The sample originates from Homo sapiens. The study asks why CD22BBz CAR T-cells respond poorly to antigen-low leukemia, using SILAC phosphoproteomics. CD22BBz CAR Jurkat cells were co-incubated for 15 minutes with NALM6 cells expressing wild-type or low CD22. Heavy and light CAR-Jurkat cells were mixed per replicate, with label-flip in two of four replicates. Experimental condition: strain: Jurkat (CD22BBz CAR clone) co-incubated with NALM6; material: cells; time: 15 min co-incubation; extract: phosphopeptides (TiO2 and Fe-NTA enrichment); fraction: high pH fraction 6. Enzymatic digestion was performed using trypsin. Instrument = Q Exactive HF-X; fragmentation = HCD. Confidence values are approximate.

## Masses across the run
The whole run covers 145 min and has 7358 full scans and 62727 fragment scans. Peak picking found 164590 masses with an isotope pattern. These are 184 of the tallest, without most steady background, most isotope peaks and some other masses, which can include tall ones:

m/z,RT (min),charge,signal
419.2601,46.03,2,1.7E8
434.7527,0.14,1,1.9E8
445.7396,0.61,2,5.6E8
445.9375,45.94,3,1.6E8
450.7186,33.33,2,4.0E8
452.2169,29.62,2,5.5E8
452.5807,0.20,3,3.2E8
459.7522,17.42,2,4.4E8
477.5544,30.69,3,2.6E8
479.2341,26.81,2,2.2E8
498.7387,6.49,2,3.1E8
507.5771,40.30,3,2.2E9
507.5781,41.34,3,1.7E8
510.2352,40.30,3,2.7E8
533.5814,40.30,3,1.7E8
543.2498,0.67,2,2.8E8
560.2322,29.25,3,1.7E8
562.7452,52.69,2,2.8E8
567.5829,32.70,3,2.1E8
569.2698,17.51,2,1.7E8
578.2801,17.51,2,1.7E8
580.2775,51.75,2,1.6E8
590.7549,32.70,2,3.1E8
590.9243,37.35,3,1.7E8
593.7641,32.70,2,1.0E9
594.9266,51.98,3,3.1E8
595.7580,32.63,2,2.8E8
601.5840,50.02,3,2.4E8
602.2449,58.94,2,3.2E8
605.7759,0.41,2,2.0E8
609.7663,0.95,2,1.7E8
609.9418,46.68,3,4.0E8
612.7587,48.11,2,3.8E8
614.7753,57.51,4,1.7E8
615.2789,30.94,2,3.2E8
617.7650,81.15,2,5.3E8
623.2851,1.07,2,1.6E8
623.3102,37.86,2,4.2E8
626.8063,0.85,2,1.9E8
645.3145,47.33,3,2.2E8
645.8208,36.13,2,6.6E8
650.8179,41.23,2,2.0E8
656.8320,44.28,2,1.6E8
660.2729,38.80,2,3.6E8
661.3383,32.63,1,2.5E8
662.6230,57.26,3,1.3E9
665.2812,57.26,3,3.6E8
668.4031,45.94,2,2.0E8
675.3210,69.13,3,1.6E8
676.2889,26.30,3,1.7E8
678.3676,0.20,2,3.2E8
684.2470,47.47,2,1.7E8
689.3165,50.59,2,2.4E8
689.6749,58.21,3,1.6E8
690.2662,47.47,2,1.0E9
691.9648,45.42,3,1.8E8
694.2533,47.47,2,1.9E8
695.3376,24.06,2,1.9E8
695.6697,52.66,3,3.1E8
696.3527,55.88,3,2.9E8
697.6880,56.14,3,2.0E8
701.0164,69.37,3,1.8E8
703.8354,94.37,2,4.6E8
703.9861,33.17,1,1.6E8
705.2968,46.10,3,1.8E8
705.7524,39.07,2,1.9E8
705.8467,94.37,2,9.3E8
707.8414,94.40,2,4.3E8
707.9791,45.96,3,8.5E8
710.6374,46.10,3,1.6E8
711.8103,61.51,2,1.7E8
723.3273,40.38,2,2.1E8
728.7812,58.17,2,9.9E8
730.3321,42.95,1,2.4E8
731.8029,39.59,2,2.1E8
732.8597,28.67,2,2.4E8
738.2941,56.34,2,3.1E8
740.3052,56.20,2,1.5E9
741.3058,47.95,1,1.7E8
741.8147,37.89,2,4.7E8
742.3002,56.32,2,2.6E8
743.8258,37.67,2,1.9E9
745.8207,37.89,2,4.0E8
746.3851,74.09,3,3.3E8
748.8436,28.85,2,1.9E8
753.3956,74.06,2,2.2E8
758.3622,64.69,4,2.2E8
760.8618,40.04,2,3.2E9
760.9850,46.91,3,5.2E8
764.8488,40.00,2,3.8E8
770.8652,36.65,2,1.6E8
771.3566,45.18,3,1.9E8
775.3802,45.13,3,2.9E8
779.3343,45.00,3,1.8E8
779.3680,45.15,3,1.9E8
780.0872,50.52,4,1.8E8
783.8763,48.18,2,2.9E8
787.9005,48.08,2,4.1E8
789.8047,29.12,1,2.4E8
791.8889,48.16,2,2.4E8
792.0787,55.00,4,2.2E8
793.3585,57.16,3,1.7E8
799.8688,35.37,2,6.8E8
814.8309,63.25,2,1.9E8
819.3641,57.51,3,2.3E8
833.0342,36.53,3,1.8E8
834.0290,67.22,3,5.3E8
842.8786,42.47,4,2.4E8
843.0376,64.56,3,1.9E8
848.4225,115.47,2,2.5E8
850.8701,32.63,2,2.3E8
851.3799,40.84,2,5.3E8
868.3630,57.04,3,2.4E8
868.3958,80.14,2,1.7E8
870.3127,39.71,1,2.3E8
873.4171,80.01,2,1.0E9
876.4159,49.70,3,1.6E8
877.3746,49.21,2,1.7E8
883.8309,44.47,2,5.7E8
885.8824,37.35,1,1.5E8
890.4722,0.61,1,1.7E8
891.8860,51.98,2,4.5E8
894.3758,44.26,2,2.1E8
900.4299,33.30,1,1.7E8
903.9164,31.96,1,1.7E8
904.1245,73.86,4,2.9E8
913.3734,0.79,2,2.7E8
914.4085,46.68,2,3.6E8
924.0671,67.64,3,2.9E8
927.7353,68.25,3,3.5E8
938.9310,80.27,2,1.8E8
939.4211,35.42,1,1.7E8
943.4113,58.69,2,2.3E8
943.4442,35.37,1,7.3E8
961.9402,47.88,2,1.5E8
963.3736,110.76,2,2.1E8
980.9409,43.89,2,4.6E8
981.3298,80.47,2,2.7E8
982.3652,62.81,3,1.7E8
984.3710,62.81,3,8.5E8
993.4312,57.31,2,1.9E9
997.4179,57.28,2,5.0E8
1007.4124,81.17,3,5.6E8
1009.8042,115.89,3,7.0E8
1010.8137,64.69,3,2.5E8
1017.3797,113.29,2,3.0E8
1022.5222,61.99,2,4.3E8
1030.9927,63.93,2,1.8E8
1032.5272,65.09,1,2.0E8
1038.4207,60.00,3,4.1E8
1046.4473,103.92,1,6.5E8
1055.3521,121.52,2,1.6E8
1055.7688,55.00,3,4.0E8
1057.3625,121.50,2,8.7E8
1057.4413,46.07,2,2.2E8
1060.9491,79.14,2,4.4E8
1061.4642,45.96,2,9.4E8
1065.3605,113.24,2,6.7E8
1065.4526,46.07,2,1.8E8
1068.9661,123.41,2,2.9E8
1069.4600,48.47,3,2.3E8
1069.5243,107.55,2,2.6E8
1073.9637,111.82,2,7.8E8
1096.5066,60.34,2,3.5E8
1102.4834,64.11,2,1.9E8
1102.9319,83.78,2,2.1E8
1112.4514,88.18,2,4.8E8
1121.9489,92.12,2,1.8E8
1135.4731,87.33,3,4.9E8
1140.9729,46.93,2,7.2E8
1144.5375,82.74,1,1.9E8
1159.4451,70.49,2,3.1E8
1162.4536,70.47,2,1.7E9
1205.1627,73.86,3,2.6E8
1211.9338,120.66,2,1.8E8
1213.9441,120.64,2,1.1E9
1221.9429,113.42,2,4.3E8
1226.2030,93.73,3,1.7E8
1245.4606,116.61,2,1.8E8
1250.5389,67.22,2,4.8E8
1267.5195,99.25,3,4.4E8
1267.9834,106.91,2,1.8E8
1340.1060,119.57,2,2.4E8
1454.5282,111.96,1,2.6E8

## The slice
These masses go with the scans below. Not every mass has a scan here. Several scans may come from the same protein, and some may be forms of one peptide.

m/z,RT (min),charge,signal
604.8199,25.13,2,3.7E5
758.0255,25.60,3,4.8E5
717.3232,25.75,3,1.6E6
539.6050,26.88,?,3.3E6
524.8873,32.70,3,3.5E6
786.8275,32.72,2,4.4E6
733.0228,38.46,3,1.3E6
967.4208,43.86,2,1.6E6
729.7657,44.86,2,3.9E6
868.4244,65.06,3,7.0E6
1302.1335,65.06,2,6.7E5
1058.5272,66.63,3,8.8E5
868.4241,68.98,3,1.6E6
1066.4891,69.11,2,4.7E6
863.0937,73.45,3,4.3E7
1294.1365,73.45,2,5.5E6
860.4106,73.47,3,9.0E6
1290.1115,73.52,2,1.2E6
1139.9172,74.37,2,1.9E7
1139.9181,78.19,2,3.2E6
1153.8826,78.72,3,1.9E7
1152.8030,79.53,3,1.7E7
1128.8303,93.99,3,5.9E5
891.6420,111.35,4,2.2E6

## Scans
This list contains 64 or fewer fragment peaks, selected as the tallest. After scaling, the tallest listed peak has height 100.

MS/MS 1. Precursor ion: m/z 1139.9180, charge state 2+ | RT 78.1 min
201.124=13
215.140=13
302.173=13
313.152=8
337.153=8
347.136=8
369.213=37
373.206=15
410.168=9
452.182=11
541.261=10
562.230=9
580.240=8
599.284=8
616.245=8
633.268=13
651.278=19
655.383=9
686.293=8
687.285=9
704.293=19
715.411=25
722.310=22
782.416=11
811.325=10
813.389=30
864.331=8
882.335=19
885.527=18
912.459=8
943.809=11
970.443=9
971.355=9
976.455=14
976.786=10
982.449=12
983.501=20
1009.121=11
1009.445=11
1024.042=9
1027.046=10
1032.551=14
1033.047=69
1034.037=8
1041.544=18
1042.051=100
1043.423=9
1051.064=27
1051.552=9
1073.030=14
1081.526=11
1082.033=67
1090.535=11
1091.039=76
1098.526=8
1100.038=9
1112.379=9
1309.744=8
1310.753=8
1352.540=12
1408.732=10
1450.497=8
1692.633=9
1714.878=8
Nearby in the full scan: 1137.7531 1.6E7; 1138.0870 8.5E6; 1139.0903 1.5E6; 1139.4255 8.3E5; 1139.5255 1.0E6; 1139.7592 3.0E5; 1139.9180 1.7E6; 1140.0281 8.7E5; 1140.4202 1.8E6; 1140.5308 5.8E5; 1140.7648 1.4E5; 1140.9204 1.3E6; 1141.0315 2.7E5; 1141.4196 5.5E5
Possible peptides:
- GGSYSQAAC(cam)SDS(ph)AQGSDVS(ph)LTA [0.55]
- GGSYSQAAC(cam)S(ph)DSAQGSDVS(ph)LTA [0.15]
- GGSYSQAAC(cam)SDS(ph)AQGSDVSLT(ph)A [0.10]
Source protein: HLA class I histocompatibility antigen, B alpha chain (HLA-B, P01889), if the peptide is right
Marked peaks (first sequence):
347.136 → b4-H2O
373.206 → y4-H3PO4
452.182 → b5
562.230 → b6-H2O
580.240 → b6
633.268 → b7-H2O
651.278 → b7
704.293 → b8-H2O
722.310 → b8
811.325 → y8-H2O
864.331 → b9-H2O
882.335 → b9
1352.540 → b14-H3PO4
1450.497 → b14

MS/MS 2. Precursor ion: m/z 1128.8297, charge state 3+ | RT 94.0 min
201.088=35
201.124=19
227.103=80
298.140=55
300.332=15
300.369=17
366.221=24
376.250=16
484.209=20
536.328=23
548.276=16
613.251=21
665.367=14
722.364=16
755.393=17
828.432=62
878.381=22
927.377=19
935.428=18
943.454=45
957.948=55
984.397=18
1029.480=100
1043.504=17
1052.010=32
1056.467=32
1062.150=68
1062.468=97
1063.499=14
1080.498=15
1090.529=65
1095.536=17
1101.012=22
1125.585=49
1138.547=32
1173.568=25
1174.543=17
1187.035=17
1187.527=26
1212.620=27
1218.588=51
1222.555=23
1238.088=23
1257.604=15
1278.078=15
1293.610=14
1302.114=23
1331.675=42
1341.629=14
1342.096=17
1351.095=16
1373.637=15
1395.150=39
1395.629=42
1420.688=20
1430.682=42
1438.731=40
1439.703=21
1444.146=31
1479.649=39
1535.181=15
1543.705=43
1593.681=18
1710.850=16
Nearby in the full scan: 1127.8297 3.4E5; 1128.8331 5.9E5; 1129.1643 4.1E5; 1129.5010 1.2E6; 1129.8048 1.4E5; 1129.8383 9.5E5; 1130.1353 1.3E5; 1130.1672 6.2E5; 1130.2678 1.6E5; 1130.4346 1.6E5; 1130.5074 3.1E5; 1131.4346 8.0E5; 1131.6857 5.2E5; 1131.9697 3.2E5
Possible peptides:
- AEPEAGEEQAGDDR(+6)DS(ph)GGPVLQFDYEAVANR(+6) [0.99]
Source protein: Ribosomal RNA processing protein 1 homolog A (RRP1, P56182)
Marked peaks:
201.088 → b2
227.103 → internal-EP
298.140 → b3
366.221 → y3
484.209 → internal-PEAGE
536.328 → y5
613.251 → internal-PEAGEE
665.367 → y6
755.393 → y13-H2O^2
828.432 → y7
943.454 → y8
1043.504 → y18^2
1052.010 → y19-H3PO4^2
1090.529 → y9
1101.012 → y19^2
1173.568 → y22-H3PO4^2
1187.035 → y21^2
1187.527 → y21^2 M+1
1218.588 → y10
1222.555 → y22^2
1278.078 → y23-NH3^2
1302.114 → y24-H3PO4^2
1331.675 → y11
1342.096 → y24-H2O^2
1351.095 → y24^2
1395.150 → y26-H3PO4^2
1430.682 → y27-H3PO4^2
1444.146 → y26^2
1479.649 → y27^2
1535.181 → y28-H2O^2
1543.705 → y29-H3PO4^2
1593.681 → b30-H2O^2
1710.850 → y16-H3PO4

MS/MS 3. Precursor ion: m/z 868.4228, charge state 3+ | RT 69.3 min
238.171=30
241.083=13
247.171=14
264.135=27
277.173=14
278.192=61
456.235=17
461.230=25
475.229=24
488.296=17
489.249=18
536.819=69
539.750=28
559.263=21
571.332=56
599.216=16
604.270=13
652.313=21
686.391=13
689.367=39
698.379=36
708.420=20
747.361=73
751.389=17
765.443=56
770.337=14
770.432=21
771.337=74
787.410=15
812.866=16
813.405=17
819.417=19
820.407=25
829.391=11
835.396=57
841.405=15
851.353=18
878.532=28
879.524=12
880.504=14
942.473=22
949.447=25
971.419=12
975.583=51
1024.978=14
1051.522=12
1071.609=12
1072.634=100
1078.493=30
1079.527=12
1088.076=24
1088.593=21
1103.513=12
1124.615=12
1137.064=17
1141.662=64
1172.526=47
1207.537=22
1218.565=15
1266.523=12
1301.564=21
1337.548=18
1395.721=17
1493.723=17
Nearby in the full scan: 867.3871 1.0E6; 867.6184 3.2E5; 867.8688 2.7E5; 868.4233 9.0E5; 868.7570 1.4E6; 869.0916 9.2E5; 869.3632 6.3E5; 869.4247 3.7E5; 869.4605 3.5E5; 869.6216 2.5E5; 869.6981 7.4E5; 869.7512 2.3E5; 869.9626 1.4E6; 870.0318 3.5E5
Possible peptides:
- GAWGNNM(ox)NSGLNK(+4)S(ph)PPLGGAQTISK(+4) [0.65]
- GAW(ox)GNNMNSGLNK(+4)S(ph)PPLGGAQTISK(+4) [0.10]
- GAWGNNM(ox)NS(ph)GLNK(+4)SPPLGGAQTISK(+4) [0.10]
Source protein: Friend leukemia integration 1 transcription factor (FLI1, Q01543)
Marked peaks (first sequence):
238.171 → y2
488.296 → y10^2
536.819 → y11^2
571.332 → y12-H3PO4^2
686.391 → y13^2
708.420 → y7
765.443 → y8
878.532 → y9
975.583 → y10
1072.634 → y11
1141.662 → y12-H3PO4
1218.565 → b24-NH3^2

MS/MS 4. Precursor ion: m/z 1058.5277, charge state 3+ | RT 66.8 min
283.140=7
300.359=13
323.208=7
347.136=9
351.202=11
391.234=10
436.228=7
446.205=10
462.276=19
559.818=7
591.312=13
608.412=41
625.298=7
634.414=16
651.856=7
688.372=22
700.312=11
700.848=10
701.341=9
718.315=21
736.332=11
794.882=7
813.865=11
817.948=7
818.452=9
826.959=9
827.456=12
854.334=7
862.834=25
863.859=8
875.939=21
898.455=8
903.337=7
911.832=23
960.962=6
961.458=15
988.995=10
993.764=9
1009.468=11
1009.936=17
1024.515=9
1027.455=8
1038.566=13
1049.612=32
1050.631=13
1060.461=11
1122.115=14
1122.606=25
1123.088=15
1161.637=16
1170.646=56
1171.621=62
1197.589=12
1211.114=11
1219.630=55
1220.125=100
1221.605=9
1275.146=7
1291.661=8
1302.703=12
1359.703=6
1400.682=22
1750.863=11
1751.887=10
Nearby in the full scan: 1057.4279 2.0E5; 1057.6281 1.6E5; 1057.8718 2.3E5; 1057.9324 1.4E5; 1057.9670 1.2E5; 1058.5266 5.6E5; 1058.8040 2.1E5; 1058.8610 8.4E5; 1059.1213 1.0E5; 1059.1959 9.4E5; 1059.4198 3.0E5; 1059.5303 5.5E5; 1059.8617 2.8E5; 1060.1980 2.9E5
Possible peptides:
- YGGSVGSQPPPVAPEPGPVPSS(ph)PSQEPPTK(+4)R(+6) [0.85]
Source protein: UBX domain-containing protein 1 (UBXN1, Q04323)
Marked peaks:
347.136 → b4-H2O
351.202 → internal-PGPV
391.234 → internal-PPPV
446.205 → b5-H2O
462.276 → internal-PPPVA
559.818 → y10-H3PO4^2
608.412 → y5
651.856 → y12-H3PO4^2
700.848 → y12^2
718.315 → b8-H2O
736.332 → b8
826.959 → y16-H3PO4^2
827.456 → y16-H3PO4^2 M+1
875.939 → y16^2
988.995 → y18^2
1009.468 → b11-H2O
1024.515 → y19^2
1049.612 → y9
1122.115 → y22-H3PO4^2
1170.646 → y23-H3PO4^2
1197.589 → b13
1211.114 → y23-NH3^2
1219.630 → y23^2
1220.125 → y23^2 M+1
1275.146 → y24-NH3^2
1302.703 → y12-H3PO4
1400.682 → y12
1750.863 → y16

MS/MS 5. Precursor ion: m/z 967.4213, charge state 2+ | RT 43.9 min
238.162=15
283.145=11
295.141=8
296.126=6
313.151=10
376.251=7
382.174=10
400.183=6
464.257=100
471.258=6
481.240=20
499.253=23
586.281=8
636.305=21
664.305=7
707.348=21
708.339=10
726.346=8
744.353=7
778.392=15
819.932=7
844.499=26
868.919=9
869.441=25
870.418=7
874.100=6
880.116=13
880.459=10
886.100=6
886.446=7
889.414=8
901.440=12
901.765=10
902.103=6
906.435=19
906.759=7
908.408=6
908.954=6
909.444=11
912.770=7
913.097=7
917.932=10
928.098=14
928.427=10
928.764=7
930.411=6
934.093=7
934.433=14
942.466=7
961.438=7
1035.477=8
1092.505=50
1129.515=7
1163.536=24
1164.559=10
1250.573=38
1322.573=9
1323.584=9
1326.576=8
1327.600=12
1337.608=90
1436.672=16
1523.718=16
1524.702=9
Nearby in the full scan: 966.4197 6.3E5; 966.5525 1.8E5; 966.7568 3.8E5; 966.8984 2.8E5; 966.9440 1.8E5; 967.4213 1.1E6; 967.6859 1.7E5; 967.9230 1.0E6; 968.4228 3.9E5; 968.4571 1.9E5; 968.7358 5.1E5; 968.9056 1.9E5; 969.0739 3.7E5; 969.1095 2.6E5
Possible peptides:
- AS(ph)ATSVSSAGEQAAGDPEGR(+6) [0.70]
- ASAT(ph)SVSSAGEQAAGDPEGR(+6) [0.20]
- ASATS(ph)VSSAGEQAAGDPEGR(+6) [0.05]
Source protein: Pantothenate kinase 2, mitochondrial (PANK2, Q9BZ23)
Marked peaks (first sequence):
238.162 → y2
313.151 → b4-H3PO4
400.183 → b5-H3PO4
464.257 → y4
499.253 → b6-H3PO4
586.281 → b7-H3PO4
636.305 → y6
707.348 → y7
744.353 → b9-H3PO4
778.392 → y8
889.414 → y9-NH3
906.435 → y9
930.411 → b11-H3PO4
1035.477 → y10
1092.505 → y11
1129.515 → b13-H3PO4
1163.536 → y12
1250.573 → y13
1337.608 → y14
1436.672 → y15
1523.718 → y16

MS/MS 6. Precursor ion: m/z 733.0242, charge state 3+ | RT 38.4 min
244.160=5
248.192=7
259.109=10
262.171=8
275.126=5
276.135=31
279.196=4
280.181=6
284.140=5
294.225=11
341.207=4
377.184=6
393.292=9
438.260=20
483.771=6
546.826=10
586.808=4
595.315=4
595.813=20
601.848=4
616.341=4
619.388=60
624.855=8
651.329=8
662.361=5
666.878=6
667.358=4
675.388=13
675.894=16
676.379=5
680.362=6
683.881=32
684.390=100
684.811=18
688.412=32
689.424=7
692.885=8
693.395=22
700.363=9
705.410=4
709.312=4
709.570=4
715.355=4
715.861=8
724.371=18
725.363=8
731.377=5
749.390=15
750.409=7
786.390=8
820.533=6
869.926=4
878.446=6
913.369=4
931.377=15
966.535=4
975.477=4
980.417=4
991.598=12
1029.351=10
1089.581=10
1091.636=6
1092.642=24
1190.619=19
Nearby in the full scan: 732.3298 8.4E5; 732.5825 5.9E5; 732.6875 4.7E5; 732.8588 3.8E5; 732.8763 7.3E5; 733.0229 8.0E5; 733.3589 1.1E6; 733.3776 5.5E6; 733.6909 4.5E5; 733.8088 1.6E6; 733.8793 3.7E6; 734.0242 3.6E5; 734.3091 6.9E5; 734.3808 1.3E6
Possible peptides: unidentified

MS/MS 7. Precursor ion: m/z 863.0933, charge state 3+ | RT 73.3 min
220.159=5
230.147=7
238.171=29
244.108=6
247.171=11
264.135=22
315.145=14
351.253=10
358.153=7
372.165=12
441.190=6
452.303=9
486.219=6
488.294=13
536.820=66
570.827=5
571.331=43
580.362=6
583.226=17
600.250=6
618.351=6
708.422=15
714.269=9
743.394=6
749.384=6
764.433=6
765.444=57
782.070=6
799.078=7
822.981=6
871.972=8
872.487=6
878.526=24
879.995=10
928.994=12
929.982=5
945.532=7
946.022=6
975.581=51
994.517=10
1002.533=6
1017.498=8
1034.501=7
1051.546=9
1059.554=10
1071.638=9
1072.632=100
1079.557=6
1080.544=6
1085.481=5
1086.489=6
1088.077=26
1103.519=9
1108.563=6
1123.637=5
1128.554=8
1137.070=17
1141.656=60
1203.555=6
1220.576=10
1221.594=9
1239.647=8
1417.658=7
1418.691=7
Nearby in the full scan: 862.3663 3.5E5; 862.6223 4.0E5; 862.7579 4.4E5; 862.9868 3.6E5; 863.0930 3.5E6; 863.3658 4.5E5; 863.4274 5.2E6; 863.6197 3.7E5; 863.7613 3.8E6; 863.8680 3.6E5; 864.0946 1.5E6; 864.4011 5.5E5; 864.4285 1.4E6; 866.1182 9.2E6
Possible peptides:
- GAWGNNMNSGLNK(+4)S(ph)PPLGGAQTISK(+4) [0.90]
- GAWGNNMNS(ph)GLNK(+4)SPPLGGAQTISK(+4) [0.10]
Source protein: Friend leukemia integration 1 transcription factor (FLI1, Q01543)
Marked peaks (first sequence):
220.159 → y2-H2O
238.171 → y2
244.108 → internal-WG
247.171 → internal-NK(+4)
315.145 → b3
351.253 → y3
358.153 → internal-WGN
372.165 → b4
452.303 → y4
488.294 → y10^2
536.820 → y11^2
571.331 → y12-H3PO4^2
580.362 → y5
583.226 → b6-NH3
600.250 → b6
708.422 → y7
714.269 → b7-NH3
743.394 → y14^2
765.444 → y8
822.981 → y17-H3PO4^2
871.972 → y17^2
878.526 → y9
879.995 → y18-H3PO4^2
928.994 → y18^2
945.532 → y19-H3PO4^2
975.581 → y10
994.517 → y19^2
1051.546 → y20^2
1072.632 → y11
1088.077 → y22-H3PO4^2
1108.563 → y21^2
1128.554 → y22-NH3^2
1137.070 → y22^2
1141.656 → y12-H3PO4
1239.647 → y12
1417.658 → b14-H3PO4

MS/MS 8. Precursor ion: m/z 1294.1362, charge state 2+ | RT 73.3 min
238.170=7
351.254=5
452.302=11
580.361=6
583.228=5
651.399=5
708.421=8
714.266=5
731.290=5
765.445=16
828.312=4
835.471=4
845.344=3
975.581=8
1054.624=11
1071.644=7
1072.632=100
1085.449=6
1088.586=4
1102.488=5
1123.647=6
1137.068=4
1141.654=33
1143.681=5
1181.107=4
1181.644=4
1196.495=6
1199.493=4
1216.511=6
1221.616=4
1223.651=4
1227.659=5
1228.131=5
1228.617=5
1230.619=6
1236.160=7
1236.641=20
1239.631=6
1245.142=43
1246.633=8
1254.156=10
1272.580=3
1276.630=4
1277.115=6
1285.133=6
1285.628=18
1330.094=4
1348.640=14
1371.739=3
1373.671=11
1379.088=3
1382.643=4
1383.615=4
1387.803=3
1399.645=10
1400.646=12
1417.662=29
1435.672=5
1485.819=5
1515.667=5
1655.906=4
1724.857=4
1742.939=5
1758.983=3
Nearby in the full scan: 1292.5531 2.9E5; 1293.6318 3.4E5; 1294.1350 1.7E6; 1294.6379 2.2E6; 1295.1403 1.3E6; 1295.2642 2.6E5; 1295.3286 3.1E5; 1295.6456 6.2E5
Same neutral mass as scan 7, at another charge and at about the same time. Shared peaks include that scan's y4, y5, y7, y8, y10, y11, y12 and y22^2.
Possible peptides:
- GAWGNNMNSGLNK(+4)S(ph)PPLGGAQTISK(+4) [0.99]
Source protein: Friend leukemia integration 1 transcription factor (FLI1, Q01543)
Marked peaks:
238.170 → y2
351.254 → y3
452.302 → y4
580.361 → y5
583.228 → b6-NH3
651.399 → y6
708.421 → y7
714.266 → b7-NH3
731.290 → b7
765.445 → y8
828.312 → b8-NH3
845.344 → b8
975.581 → y10
1054.624 → y11-H2O
1072.632 → y11
1085.449 → b11-NH3
1102.488 → b11
1137.068 → y22^2
1141.654 → y12-H3PO4
1181.107 → y23-H3PO4^2
1199.493 → b12-NH3
1216.511 → b12
1221.616 → y12-H2O
1239.631 → y12
1245.142 → p-H3PO4^2
1285.133 → p-H2O^2
1285.628 → p-NH3^2
1348.640 → b13
1371.739 → y13
1387.803 → y14-H3PO4
1417.662 → b14-H3PO4
1655.906 → y16
1724.857 → b17-H3PO4
1742.939 → y17
1758.983 → y18-H3PO4

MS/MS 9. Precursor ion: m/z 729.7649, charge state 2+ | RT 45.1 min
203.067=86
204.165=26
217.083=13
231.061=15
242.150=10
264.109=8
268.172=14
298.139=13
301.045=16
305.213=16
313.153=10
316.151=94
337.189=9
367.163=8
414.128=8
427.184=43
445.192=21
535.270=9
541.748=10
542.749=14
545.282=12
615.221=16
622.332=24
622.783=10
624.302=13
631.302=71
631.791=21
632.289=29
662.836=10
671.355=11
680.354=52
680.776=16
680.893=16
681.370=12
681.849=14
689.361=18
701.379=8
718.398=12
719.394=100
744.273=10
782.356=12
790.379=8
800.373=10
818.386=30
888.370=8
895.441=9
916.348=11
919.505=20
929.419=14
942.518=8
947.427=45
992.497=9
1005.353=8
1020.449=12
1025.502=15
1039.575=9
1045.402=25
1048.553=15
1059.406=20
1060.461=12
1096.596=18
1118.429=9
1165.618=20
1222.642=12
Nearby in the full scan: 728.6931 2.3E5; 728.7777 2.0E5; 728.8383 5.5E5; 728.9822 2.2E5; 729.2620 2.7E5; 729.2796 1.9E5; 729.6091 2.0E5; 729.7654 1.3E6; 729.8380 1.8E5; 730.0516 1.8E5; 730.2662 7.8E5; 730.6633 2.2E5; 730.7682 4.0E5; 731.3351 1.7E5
Possible peptides:
- AK(+4)SEDS(ph)DVELS(ph)D [0.70]
Source protein: Zinc finger MYM-type protein 4 (ZMYM4, Q5VZL5), if the peptide is right
Marked peaks:
203.067 → y2-H3PO4
204.165 → b2
301.045 → y2
316.151 → y3-H3PO4
414.128 → y3
445.192 → y4-H3PO4
535.270 → b5
680.776 → p-H3PO4^2
818.386 → b8-H3PO4
888.370 → a8
916.348 → b8
947.427 → b9-H3PO4
1045.402 → b9

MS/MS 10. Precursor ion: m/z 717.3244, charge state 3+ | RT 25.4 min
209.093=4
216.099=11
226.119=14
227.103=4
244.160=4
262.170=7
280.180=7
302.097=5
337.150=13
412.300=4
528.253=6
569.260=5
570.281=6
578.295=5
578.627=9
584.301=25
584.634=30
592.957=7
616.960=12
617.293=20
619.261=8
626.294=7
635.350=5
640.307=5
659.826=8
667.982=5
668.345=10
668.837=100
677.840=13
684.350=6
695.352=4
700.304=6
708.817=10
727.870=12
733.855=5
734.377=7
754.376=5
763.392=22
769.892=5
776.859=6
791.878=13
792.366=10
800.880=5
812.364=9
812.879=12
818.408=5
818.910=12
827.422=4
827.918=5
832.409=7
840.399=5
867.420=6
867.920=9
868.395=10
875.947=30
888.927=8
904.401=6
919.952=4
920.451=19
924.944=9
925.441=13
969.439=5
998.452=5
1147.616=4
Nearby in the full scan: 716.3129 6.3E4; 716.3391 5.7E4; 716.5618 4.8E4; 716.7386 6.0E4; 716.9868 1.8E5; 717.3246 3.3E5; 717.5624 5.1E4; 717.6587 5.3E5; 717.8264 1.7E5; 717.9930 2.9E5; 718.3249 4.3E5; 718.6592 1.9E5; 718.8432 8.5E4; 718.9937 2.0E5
Possible peptides:
- GDEPQASGYHS(ph)EGETLK(+4)EK(+4) [0.55]
- GDEPQASGYHSEGET(ph)LK(+4)EK(+4) [0.30]
- GDEPQAS(ph)GYHSEGETLK(+4)EK(+4) [0.05]
Source protein: Ubiquitin carboxyl-terminal hydrolase 54 (USP54, Q70EL1)
Marked peaks (first sequence):
262.170 → y2-H2O
280.180 → y2
302.097 → b3
412.300 → y3
616.960 → y16^3
617.293 → y16^3 M+1
684.350 → y12-H3PO4^2
727.870 → y13-H3PO4^2
763.392 → y14-H3PO4^2
776.859 → y13^2
827.422 → y15-H3PO4^2
827.918 → y15-H3PO4^2 M+1
875.947 → y16-H3PO4^2
1147.616 → y10-H3PO4

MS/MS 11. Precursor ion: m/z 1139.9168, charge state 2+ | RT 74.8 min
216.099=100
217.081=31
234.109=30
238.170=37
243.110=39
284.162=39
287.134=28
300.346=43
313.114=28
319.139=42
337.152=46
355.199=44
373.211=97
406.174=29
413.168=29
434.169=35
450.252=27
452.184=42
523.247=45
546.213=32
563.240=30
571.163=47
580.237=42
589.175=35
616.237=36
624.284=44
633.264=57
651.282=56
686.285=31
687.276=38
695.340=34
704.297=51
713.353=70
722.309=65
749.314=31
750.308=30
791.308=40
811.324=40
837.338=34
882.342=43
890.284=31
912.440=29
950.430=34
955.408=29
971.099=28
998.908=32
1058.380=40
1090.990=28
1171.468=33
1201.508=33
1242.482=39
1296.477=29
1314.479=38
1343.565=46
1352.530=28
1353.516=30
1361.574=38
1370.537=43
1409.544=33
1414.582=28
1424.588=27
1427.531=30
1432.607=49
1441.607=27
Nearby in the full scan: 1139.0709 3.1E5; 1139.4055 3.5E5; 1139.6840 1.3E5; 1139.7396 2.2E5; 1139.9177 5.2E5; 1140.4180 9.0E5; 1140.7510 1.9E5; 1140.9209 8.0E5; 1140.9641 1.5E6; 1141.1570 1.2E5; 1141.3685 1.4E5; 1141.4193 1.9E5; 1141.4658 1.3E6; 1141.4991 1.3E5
Possible peptides:
- GGSYSQAAC(cam)SDSAQGS(ph)DVS(ph)LTA [0.75]
- GGSYSQAAC(cam)SDSAQGS(ph)DVSLT(ph)A [0.05]
- GGSYSQAAC(cam)SDS(ph)AQGSDVS(ph)LTA [0.05]
Source protein: HLA class I histocompatibility antigen, B alpha chain (HLA-B, P01889)
Marked peaks (first sequence):
287.134 → internal-SQA
373.211 → y4-H3PO4
434.169 → b5-H2O
452.184 → b5
580.237 → b6
633.264 → b7-H2O
651.282 → b7
704.297 → b8-H2O
722.309 → b8
811.324 → y8-H3PO4
882.342 → b9
1242.482 → b13
1352.530 → b14-H2O
1353.516 → b14-NH3
1370.537 → b14
1409.544 → b15-H2O
1427.531 → b15

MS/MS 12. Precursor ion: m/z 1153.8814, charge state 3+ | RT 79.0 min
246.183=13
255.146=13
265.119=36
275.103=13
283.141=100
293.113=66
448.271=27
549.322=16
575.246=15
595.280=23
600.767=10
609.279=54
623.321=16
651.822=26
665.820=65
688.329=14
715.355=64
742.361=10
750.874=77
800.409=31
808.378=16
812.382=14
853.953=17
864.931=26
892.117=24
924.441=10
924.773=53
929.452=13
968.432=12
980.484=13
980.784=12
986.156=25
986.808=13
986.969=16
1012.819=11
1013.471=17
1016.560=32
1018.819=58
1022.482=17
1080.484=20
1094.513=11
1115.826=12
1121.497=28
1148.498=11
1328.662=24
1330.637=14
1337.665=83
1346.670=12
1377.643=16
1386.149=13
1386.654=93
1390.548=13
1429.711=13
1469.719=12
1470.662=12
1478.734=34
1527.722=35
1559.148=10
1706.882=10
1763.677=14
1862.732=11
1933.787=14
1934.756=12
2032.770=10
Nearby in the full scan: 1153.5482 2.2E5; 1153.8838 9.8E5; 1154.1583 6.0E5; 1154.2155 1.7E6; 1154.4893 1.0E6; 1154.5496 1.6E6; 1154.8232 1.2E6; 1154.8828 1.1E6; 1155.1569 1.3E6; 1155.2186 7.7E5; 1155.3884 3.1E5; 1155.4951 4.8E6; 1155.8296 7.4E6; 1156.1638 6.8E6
Possible peptides:
- EYIPGQPPLSQSSDSS(ph)PTR(+6)NSEPAGLETPEAK(+4) [0.40]
- EYIPGQPPLS(ph)QSSDSSPTR(+6)NSEPAGLETPEAK(+4) [0.15]
- EYIPGQPPLSQSSDS(ph)SPTR(+6)NSEPAGLETPEAK(+4) [0.10]
- EYIPGQPPLSQSS(ph)DSSPTR(+6)NSEPAGLETPEAK(+4) [0.10]
Source protein: Bifunctional glutamate/proline--tRNA ligase (EPRS1, P07814), if the peptide is right
Marked peaks (first sequence):
265.119 → a2
275.103 → b2-H2O
283.141 → internal-PGQ
293.113 → b2
448.271 → y4
549.322 → y5
688.329 → b6
853.953 → y16^2
1016.560 → y10
1018.819 → y29^3
1328.662 → y13-H2O
1337.665 → y26-H3PO4^2
1346.670 → y13
1377.643 → y26-H2O^2
1386.654 → y26^2
1478.734 → y29-H3PO4^2
1527.722 → y29^2

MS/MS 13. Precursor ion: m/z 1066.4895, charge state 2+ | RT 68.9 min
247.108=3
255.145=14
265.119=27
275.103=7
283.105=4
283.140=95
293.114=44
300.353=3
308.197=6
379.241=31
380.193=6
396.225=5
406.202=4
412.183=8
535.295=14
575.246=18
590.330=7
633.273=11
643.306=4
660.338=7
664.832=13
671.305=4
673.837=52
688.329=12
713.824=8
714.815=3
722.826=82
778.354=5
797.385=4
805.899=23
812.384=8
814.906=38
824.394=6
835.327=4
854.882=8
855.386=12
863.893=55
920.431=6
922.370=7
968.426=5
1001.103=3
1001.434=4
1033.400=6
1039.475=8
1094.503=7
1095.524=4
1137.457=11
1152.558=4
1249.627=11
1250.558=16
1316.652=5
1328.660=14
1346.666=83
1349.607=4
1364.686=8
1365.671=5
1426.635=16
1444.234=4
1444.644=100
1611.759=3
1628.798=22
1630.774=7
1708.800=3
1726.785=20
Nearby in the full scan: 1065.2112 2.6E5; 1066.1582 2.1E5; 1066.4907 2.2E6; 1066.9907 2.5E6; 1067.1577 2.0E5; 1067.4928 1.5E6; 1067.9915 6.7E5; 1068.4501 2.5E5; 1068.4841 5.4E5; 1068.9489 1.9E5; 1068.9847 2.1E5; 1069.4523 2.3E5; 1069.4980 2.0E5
Possible peptides:
- EYIPGQPPLSQSSDSS(ph)PTR(+6) [0.80]
- EYIPGQPPLSQSSDS(ph)SPTR(+6) [0.20]
Source protein: Bifunctional glutamate/proline--tRNA ligase (EPRS1, P07814)
Marked peaks (first sequence):
265.119 → a2
275.103 → b2-H2O
283.140 → internal-PGQ
293.114 → b2
308.197 → internal-PPL
379.241 → y3
380.193 → internal-PGQP
396.225 → internal-IPGQ
406.202 → b3
535.295 → y5-H3PO4
590.330 → internal-PGQPPL
633.273 → y5
660.338 → a6
671.305 → b6-NH3
673.837 → y13-H3PO4^2
688.329 → b6
713.824 → y13-H2O^2
722.826 → y13^2
778.354 → y14-NH3^2
814.906 → y16-H3PO4^2
824.394 → y8-H3PO4
835.327 → y7
854.882 → y16-H2O^2
855.386 → y16-NH3^2
863.893 → y16^2
920.431 → y17^2
922.370 → y8
1033.400 → y9-NH3
1039.475 → y10-H3PO4
1137.457 → y10
1152.558 → y11-H3PO4
1249.627 → y12-H3PO4
1250.558 → y11
1346.666 → y13-H3PO4
1426.635 → y13-H2O
1444.644 → y13
1628.798 → y16-H3PO4
1726.785 → y16

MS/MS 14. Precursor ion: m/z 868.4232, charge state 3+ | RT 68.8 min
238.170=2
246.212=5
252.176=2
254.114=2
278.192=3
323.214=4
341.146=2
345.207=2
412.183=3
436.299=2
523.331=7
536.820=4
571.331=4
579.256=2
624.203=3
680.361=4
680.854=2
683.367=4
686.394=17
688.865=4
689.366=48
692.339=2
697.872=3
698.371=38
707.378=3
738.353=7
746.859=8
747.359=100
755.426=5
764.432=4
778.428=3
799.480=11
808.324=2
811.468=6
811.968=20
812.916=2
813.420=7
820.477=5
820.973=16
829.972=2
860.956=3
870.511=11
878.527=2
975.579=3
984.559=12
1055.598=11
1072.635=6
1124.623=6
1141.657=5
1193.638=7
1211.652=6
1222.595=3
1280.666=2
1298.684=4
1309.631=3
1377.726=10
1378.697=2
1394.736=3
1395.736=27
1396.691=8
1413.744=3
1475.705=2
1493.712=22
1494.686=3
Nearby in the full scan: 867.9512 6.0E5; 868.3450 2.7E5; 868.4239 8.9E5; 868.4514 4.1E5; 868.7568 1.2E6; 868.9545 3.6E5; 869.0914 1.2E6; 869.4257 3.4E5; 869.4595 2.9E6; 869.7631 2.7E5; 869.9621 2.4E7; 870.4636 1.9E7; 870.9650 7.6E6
Against scan 7, the neutral mass is about 15.99 Da heavier. The peaks in common include scan 7's y2, y9, y10, y11 and y11^2.
Possible peptides:
- GAWGNNM(ox)NSGLNK(+4)S(ph)PPLGGAQTISK(+4) [0.60]
Source protein: Friend leukemia integration 1 transcription factor (FLI1, Q01543), if the peptide is right
Marked peaks:
238.170 → y2
536.820 → y11^2
571.331 → y12-H3PO4^2
878.527 → y9
975.579 → y10
1055.598 → y11-NH3
1072.635 → y11
1141.657 → y12-H3PO4
1222.595 → y12-NH3

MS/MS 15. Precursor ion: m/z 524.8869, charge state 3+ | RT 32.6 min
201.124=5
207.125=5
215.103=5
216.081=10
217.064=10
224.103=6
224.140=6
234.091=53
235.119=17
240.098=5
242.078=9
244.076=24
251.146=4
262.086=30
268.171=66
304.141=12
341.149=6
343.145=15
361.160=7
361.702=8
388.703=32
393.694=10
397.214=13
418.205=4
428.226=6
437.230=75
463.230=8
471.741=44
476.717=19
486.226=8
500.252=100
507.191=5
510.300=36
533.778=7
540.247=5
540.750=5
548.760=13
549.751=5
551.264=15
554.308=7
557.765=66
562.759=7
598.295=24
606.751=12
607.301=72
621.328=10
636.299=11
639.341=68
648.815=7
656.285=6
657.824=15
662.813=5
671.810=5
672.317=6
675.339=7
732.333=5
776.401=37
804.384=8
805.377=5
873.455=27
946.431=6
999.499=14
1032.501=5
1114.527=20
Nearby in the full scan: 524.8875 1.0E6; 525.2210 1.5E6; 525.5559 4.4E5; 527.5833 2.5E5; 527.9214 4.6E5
Possible peptides:
- C(cam)TVDGS(ph)PHELESR(+6) [0.99]
Source protein: Striatin-4 (STRN4, Q9NRL3)
Marked peaks:
201.124 → internal-TV
207.125 → internal-PH-CO
215.103 → internal-VD
234.091 → a2
235.119 → internal-PH
244.076 → b2-H2O
251.146 → y2-NH3
262.086 → b2
268.171 → y2
343.145 → b3-H2O
388.703 → y6^2
397.214 → y3
428.226 → y7-H2O^2
437.230 → y7^2
471.741 → y8-H3PO4^2
500.252 → y9-H3PO4^2
510.300 → y4
557.765 → y10-H3PO4^2
606.751 → y10^2
607.301 → y11-H3PO4^2
621.328 → y5-H2O
639.341 → y5
656.285 → y11^2
657.824 → y12-H3PO4^2
776.401 → y6
873.455 → y7
999.499 → y9-H3PO4
1114.527 → y10-H3PO4

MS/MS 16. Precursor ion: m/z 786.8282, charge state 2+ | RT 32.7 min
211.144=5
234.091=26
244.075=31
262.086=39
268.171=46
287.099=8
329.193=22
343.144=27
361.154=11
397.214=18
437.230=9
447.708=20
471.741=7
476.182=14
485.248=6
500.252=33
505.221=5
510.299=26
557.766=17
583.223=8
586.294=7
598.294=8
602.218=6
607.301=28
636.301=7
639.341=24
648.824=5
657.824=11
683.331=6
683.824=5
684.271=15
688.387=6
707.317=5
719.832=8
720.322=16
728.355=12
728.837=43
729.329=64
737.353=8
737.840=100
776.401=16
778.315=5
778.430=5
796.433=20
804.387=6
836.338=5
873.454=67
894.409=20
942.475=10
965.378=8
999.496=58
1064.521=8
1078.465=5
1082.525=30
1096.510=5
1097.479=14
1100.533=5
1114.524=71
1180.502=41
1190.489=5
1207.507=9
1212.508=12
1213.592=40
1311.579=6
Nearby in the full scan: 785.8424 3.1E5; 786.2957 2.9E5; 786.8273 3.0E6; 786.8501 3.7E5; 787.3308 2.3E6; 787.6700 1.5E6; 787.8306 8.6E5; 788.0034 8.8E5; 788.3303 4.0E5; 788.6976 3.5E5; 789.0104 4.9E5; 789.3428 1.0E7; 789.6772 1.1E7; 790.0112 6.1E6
The same neutral mass as scan 15, at another charge and at about the same time. Recurring here: that scan's b2, y2, y3, y4, y5, y6, y7 and y7^2.
Possible peptides:
- C(cam)TVDGS(ph)PHELESR(+6) [0.99]
Source protein: Striatin-4 (STRN4, Q9NRL3)
Marked peaks:
234.091 → a2
244.075 → b2-H2O
262.086 → b2
268.171 → y2
343.144 → b3-H2O
361.154 → b3
397.214 → y3
437.230 → y7^2
471.741 → y8-H3PO4^2
476.182 → b4
500.252 → y9-H3PO4^2
510.299 → y4
557.766 → y10-H3PO4^2
607.301 → y11-H3PO4^2
639.341 → y5
657.824 → y12-H3PO4^2
737.840 → p-H3PO4^2
776.401 → y6
778.315 → p-NH3^2
836.338 → b8-H3PO4
873.454 → y7
942.475 → y8-H3PO4
965.378 → b9-H3PO4
999.496 → y9-H3PO4
1078.465 → b10-H3PO4
1097.479 → y9
1114.524 → y10-H3PO4
1207.507 → b11-H3PO4
1212.508 → y10
1213.592 → y11-H3PO4
1311.579 → y11

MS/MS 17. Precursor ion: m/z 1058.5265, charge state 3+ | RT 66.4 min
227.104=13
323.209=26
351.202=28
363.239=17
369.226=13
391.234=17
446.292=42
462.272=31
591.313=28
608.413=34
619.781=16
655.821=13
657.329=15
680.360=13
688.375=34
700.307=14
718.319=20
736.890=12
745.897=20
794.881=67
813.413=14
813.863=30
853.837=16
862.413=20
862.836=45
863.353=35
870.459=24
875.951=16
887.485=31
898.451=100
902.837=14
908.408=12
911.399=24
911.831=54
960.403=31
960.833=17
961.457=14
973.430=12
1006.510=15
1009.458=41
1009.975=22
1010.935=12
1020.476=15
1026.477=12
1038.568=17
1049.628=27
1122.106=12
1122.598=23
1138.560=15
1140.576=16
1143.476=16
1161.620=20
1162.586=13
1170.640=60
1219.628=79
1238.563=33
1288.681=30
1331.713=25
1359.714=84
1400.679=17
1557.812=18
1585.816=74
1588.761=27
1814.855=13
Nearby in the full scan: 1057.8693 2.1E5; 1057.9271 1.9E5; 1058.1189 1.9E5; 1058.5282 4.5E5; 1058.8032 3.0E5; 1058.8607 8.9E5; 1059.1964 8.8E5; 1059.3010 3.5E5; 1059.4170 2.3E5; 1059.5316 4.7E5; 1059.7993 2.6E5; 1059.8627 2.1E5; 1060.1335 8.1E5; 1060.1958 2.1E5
Possible peptides:
- YGGSVGSQPPPVAPEPGPVPSS(ph)PSQEPPTK(+4)R(+6) [0.35]
- YGGSVGSQPPPVAPEPGPVPS(ph)SPSQEPPTK(+4)R(+6) [0.10]
- YGGSVGSQPPPVAPEPGPVPSSPS(ph)QEPPTK(+4)R(+6) [0.10]
Source protein: UBX domain-containing protein 1 (UBXN1, Q04323), if the peptide is right
Marked peaks (first sequence):
369.226 → y6^2
608.413 → y5
718.319 → b8-H2O
875.951 → y16^2
1009.458 → b11-H2O
1122.106 → y22-H3PO4^2
1122.598 → y22-H3PO4^2 M+1
1162.586 → y22-NH3^2
1170.640 → y23-H3PO4^2
1219.628 → y23^2
1400.679 → y12

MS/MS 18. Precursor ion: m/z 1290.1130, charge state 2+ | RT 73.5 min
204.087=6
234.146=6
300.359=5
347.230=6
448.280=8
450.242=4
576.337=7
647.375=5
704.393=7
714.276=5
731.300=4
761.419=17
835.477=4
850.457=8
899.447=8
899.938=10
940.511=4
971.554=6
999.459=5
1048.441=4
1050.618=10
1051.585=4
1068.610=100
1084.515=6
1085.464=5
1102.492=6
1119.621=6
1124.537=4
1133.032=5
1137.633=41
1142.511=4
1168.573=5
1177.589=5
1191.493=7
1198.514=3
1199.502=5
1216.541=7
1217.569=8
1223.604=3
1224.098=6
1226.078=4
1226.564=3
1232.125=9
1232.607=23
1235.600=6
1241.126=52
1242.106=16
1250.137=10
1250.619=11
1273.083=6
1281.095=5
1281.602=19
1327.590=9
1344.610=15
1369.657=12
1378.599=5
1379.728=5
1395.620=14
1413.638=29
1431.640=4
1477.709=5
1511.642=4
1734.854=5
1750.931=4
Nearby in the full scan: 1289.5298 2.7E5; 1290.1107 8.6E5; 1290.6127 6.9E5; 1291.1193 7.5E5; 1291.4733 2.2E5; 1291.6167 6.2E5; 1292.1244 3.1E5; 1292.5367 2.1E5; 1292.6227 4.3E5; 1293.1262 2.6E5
Relative to scan 8, the neutral mass is about 8.05 Da lighter. Recurring here: scan 8's b7 and b11. Shifted by that mass, divided by the ion's charge: scan 8's y22^2 to 1133.032.
Possible peptides:
- GAWGNNMNSGLNKS(ph)PPLGGAQTISK [0.99]
Source protein: Friend leukemia integration 1 transcription factor (FLI1, Q01543)
Marked peaks:
234.146 → y2
347.230 → y3
448.280 → y4
576.337 → y5
647.375 → y6
704.393 → y7
714.276 → b7-NH3
731.300 → b7
761.419 → y8
971.554 → y10
1051.585 → y11-NH3
1068.610 → y11
1085.464 → b11-NH3
1102.492 → b11
1124.537 → b23-H3PO4^2
1133.032 → y22^2
1137.633 → y12-H3PO4
1198.514 → b12-H2O
1199.502 → b12-NH3
1216.541 → b12
1217.569 → y12-H2O
1226.078 → y23^2
1235.600 → y12
1241.126 → p-H3PO4^2
1281.095 → p-H2O^2
1281.602 → p-NH3^2
1327.590 → b13-NH3
1344.610 → b13
1413.638 → b14-H3PO4
1734.854 → y17
1750.931 → y18-H3PO4

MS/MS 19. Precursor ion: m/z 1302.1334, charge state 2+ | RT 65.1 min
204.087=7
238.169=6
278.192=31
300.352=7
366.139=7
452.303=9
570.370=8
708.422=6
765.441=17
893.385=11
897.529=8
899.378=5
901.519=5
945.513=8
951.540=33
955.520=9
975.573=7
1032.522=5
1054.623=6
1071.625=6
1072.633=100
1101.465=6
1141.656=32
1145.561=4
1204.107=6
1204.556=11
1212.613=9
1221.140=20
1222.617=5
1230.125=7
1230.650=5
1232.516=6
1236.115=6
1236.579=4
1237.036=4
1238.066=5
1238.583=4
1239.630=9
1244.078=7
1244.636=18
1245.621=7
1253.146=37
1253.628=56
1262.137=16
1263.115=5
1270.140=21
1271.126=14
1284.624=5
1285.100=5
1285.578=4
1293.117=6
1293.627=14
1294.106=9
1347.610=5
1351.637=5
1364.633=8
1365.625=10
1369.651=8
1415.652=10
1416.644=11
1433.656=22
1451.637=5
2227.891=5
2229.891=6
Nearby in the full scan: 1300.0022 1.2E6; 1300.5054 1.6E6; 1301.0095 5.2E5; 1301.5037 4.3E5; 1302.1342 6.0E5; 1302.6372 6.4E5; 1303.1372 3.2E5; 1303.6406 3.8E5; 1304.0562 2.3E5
Relative to scan 7, the neutral mass is about 15.99 Da heavier. The peaks in common include that scan's y2, y4, y7, y8, y10, y11 and y12.
Possible peptides:
- GAWGNNM(ox)NSGLNK(+4)S(ph)PPLGGAQTISK(+4) [0.90]
Source protein: Friend leukemia integration 1 transcription factor (FLI1, Q01543)
Marked peaks:
238.169 → y2
452.303 → y4
708.422 → y7
765.441 → y8
975.573 → y10
1054.623 → y11-H2O
1072.633 → y11
1141.656 → y12-H3PO4
1232.516 → b12
1239.630 → y12
1253.146 → p-H3PO4^2
1270.140 → p-CH4SO^2
1293.117 → p-H2O^2
1293.627 → p-NH3^2
1347.610 → b13-NH3
1364.633 → b13
1365.625 → b13 M+1
1433.656 → b14-H3PO4

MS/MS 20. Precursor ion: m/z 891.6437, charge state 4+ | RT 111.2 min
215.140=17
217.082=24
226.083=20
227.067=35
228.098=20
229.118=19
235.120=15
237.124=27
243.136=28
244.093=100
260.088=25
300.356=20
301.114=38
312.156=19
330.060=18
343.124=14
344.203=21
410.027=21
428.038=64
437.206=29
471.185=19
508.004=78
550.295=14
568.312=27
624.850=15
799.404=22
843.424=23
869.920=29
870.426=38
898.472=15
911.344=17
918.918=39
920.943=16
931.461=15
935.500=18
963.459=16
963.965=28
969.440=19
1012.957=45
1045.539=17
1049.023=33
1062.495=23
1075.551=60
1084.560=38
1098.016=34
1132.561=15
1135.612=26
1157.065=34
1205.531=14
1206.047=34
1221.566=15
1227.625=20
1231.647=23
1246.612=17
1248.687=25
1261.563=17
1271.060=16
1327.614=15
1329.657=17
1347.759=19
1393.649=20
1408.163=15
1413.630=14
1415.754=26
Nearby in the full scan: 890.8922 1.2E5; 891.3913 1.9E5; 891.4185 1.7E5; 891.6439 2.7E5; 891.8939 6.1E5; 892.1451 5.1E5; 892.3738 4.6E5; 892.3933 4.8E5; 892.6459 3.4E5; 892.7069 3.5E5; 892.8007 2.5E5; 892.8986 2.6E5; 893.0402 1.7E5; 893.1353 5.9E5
Possible peptides:
- DQGSTYSGDLESEAVSTPHS(ph)WEEELNHYALK(+4) [0.85]
Source protein: Zinc finger MYM-type protein 4 (ZMYM4, Q5VZL5)
Marked peaks:
226.083 → b2-H2O
227.067 → b2-NH3
244.093 → b2
260.088 → internal-SGD
301.114 → b3
471.185 → b5-H2O
869.920 → y14-H3PO4^2
870.426 → y14-H3PO4^2 M+1
911.344 → b9
918.918 → y14^2
963.965 → y16-H3PO4^2
969.440 → y15^2
1012.957 → y16^2
1049.023 → y18-H3PO4^2
1062.495 → y17^2
1098.016 → y18^2
1157.065 → y20-H3PO4^2
1206.047 → y20^2
1221.566 → y21-H3PO4^2
1261.563 → y21-H2O^2

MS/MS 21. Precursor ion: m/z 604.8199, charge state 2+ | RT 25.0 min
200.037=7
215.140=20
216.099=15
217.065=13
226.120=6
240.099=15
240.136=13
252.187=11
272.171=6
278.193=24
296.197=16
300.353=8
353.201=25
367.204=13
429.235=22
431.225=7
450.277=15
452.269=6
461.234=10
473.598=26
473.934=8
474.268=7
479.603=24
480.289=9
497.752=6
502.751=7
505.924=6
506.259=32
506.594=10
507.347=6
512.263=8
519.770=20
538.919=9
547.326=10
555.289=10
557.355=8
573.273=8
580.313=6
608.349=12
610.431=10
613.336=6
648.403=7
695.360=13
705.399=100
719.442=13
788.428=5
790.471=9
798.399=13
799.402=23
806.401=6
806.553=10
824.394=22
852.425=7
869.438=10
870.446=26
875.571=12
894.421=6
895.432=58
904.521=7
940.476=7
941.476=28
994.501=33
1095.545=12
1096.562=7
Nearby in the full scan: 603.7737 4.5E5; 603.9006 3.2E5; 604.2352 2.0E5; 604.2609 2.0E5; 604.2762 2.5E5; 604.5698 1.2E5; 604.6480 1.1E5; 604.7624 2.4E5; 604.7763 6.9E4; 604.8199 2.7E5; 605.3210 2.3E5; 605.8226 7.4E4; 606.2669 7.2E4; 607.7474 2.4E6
Possible peptides:
- LTVAENEAETK(+4) [0.99]
Source protein: Bifunctional glutamate/proline--tRNA ligase (EPRS1, P07814)
Marked peaks:
215.140 → b2
252.187 → y2
296.197 → b3-H2O
452.269 → y4
497.752 → y9^2
695.360 → y6
824.394 → y7
895.432 → y8
994.501 → y9
1095.545 → y10

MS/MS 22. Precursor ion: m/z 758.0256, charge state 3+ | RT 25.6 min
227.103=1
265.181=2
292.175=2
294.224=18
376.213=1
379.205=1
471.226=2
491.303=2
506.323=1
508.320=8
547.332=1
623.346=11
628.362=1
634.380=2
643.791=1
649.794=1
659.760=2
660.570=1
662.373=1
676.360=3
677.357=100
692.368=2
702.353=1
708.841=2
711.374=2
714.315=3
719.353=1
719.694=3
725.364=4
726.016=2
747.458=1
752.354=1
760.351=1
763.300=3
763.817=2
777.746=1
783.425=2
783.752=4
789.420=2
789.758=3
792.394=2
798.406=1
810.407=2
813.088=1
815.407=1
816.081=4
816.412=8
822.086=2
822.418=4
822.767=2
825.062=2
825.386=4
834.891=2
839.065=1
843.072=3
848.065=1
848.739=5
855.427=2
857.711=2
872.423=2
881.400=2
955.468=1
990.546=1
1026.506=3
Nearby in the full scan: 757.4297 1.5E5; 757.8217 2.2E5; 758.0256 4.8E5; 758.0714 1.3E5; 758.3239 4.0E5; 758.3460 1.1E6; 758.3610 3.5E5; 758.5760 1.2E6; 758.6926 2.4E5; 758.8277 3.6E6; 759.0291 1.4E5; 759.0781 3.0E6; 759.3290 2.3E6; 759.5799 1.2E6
Possible peptides:
- R(+6)VTQHES(ph)DNENEIQIQNK(+4) [0.90]
Source protein: Zinc finger MYM-type protein 4 (ZMYM4, Q5VZL5)
Marked peaks:
265.181 → y2
376.213 → y3-NH3
379.205 → b6^2
471.226 → b8-H3PO4^2
491.303 → b4
506.323 → y4
628.362 → b5
634.380 → y5
649.794 → b11-H3PO4^2
714.315 → b12-H3PO4^2
725.364 → p-H3PO4^3
747.458 → y6
752.354 → p-NH3^3
763.300 → b12^2
834.891 → b14-H3PO4^2
955.468 → b16-H3PO4^2
990.546 → y8

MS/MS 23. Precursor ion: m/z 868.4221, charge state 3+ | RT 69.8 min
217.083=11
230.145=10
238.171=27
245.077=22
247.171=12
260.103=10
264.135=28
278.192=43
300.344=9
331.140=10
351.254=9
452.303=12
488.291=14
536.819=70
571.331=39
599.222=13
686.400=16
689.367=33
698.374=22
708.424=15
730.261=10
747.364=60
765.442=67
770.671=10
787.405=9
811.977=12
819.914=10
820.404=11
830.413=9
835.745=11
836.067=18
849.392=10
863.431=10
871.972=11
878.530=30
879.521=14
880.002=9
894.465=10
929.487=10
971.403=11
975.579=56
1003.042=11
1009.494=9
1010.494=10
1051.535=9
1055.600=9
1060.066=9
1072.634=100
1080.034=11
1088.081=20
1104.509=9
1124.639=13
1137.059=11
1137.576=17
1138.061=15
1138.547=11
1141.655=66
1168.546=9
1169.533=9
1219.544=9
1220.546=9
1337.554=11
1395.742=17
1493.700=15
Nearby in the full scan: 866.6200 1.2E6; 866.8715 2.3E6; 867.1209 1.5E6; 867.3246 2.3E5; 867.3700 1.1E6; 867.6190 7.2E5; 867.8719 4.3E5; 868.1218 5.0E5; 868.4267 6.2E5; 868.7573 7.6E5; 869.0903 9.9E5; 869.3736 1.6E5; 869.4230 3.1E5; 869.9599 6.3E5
The same neutral mass as scan 19, in a different charge state, but 5 min later. A modification may sit on another residue here, which would move the fragments between the two sites. Recurring here: scan 19's y2, y4, y7, y8, y10 and y11.
Possible peptides:
- GAW(ox)GNNMNSGLNK(+4)S(ph)PPLGGAQTISK(+4) [0.98]
Source protein: Friend leukemia integration 1 transcription factor (FLI1, Q01543)
Marked peaks:
238.171 → y2
247.171 → internal-NK(+4)
260.103 → internal-W(ox)G
331.140 → b3
351.254 → y3
452.303 → y4
488.291 → y10^2
536.819 → y11^2
571.331 → y12-H3PO4^2
599.222 → b6-NH3
708.424 → y7
730.261 → b7-NH3
765.442 → y8
871.972 → y17^2
878.530 → y9
880.002 → y18-H3PO4^2
975.579 → y10
1051.535 → y20^2
1055.600 → y11-NH3
1072.634 → y11
1088.081 → y22-H3PO4^2
1137.059 → y22^2
1141.655 → y12-H3PO4

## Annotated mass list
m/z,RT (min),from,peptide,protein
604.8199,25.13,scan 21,LTVAENEAETK(+4),EPRS1
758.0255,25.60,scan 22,R(+6)VTQHES(ph)DNENEIQIQNK(+4),ZMYM4
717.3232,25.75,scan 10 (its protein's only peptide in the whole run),GDEPQASGYHS(ph)EGETLK(+4)EK(+4) (site uncertain),USP54 (rests on one peptide)
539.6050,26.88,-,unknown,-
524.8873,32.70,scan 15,C(cam)TVDGS(ph)PHELESR(+6),STRN4
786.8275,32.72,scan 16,C(cam)TVDGS(ph)PHELESR(+6),STRN4
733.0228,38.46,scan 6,unknown,-
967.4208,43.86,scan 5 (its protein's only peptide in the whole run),AS(ph)ATSVSSAGEQAAGDPEGR(+6) (site uncertain),PANK2 (rests on one peptide)
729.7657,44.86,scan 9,AK(+4)SEDS(ph)DVELS(ph)D (uncertain),"ZMYM4, if the peptide is right"
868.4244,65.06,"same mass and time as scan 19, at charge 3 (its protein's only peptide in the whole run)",GAWGNNM(ox)NSGLNK(+4)S(ph)PPLGGAQTISK(+4),FLI1 (rests on one peptide)
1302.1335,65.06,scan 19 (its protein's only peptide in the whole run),GAWGNNM(ox)NSGLNK(+4)S(ph)PPLGGAQTISK(+4),FLI1 (rests on one peptide)
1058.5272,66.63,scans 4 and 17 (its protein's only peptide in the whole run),YGGSVGSQPPPVAPEPGPVPSS(ph)PSQEPPTK(+4)R(+6),UBXN1 (rests on one peptide)
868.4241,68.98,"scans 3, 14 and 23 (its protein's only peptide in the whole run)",GAW(ox)GNNMNSGLNK(+4)S(ph)PPLGGAQTISK(+4),FLI1 (rests on one peptide)
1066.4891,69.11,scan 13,EYIPGQPPLSQSSDSS(ph)PTR(+6) (site uncertain),EPRS1
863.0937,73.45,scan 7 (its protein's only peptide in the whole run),GAWGNNMNSGLNK(+4)S(ph)PPLGGAQTISK(+4) (site uncertain),FLI1 (rests on one peptide)
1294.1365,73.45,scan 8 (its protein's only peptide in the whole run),GAWGNNMNSGLNK(+4)S(ph)PPLGGAQTISK(+4),FLI1 (rests on one peptide)
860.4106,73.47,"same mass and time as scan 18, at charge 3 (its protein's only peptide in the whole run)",GAWGNNMNSGLNKS(ph)PPLGGAQTISK,FLI1 (rests on one peptide)
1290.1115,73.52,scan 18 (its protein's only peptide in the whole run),GAWGNNMNSGLNKS(ph)PPLGGAQTISK,FLI1 (rests on one peptide)
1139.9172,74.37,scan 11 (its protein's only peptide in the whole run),GGSYSQAAC(cam)SDSAQGS(ph)DVS(ph)LTA (site uncertain),HLA-B (rests on one peptide)
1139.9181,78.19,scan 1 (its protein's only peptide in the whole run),GGSYSQAAC(cam)SDS(ph)AQGSDVS(ph)LTA (uncertain),"HLA-B, if the peptide is right (rests on one peptide)"
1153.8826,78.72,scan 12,EYIPGQPPLSQSSDSS(ph)PTR(+6)NSEPAGLETPEAK(+4) (only a guess),"EPRS1, if the peptide is right"
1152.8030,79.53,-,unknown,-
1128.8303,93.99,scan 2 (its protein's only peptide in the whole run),AEPEAGEEQAGDDR(+6)DS(ph)GGPVLQFDYEAVANR(+6),RRP1 (rests on one peptide)
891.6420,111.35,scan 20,DQGSTYSGDLESEAVSTPHS(ph)WEEELNHYALK(+4),ZMYM4

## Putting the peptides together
- Scans 13 and 21: 2 peptides of Bifunctional glutamate/proline--tRNA ligase (EPRS1, P07814). These scans cover residues 871-889 and 1390-1400 of its 1512 residues. Scan 12 may belong here too.
- Scans 20 and 22: 2 peptides of Zinc finger MYM-type protein 4 (ZMYM4, Q5VZL5). These scans cover residues 116-133 and 1085-1115 of its 1548 residues. Scan 9 may belong here too.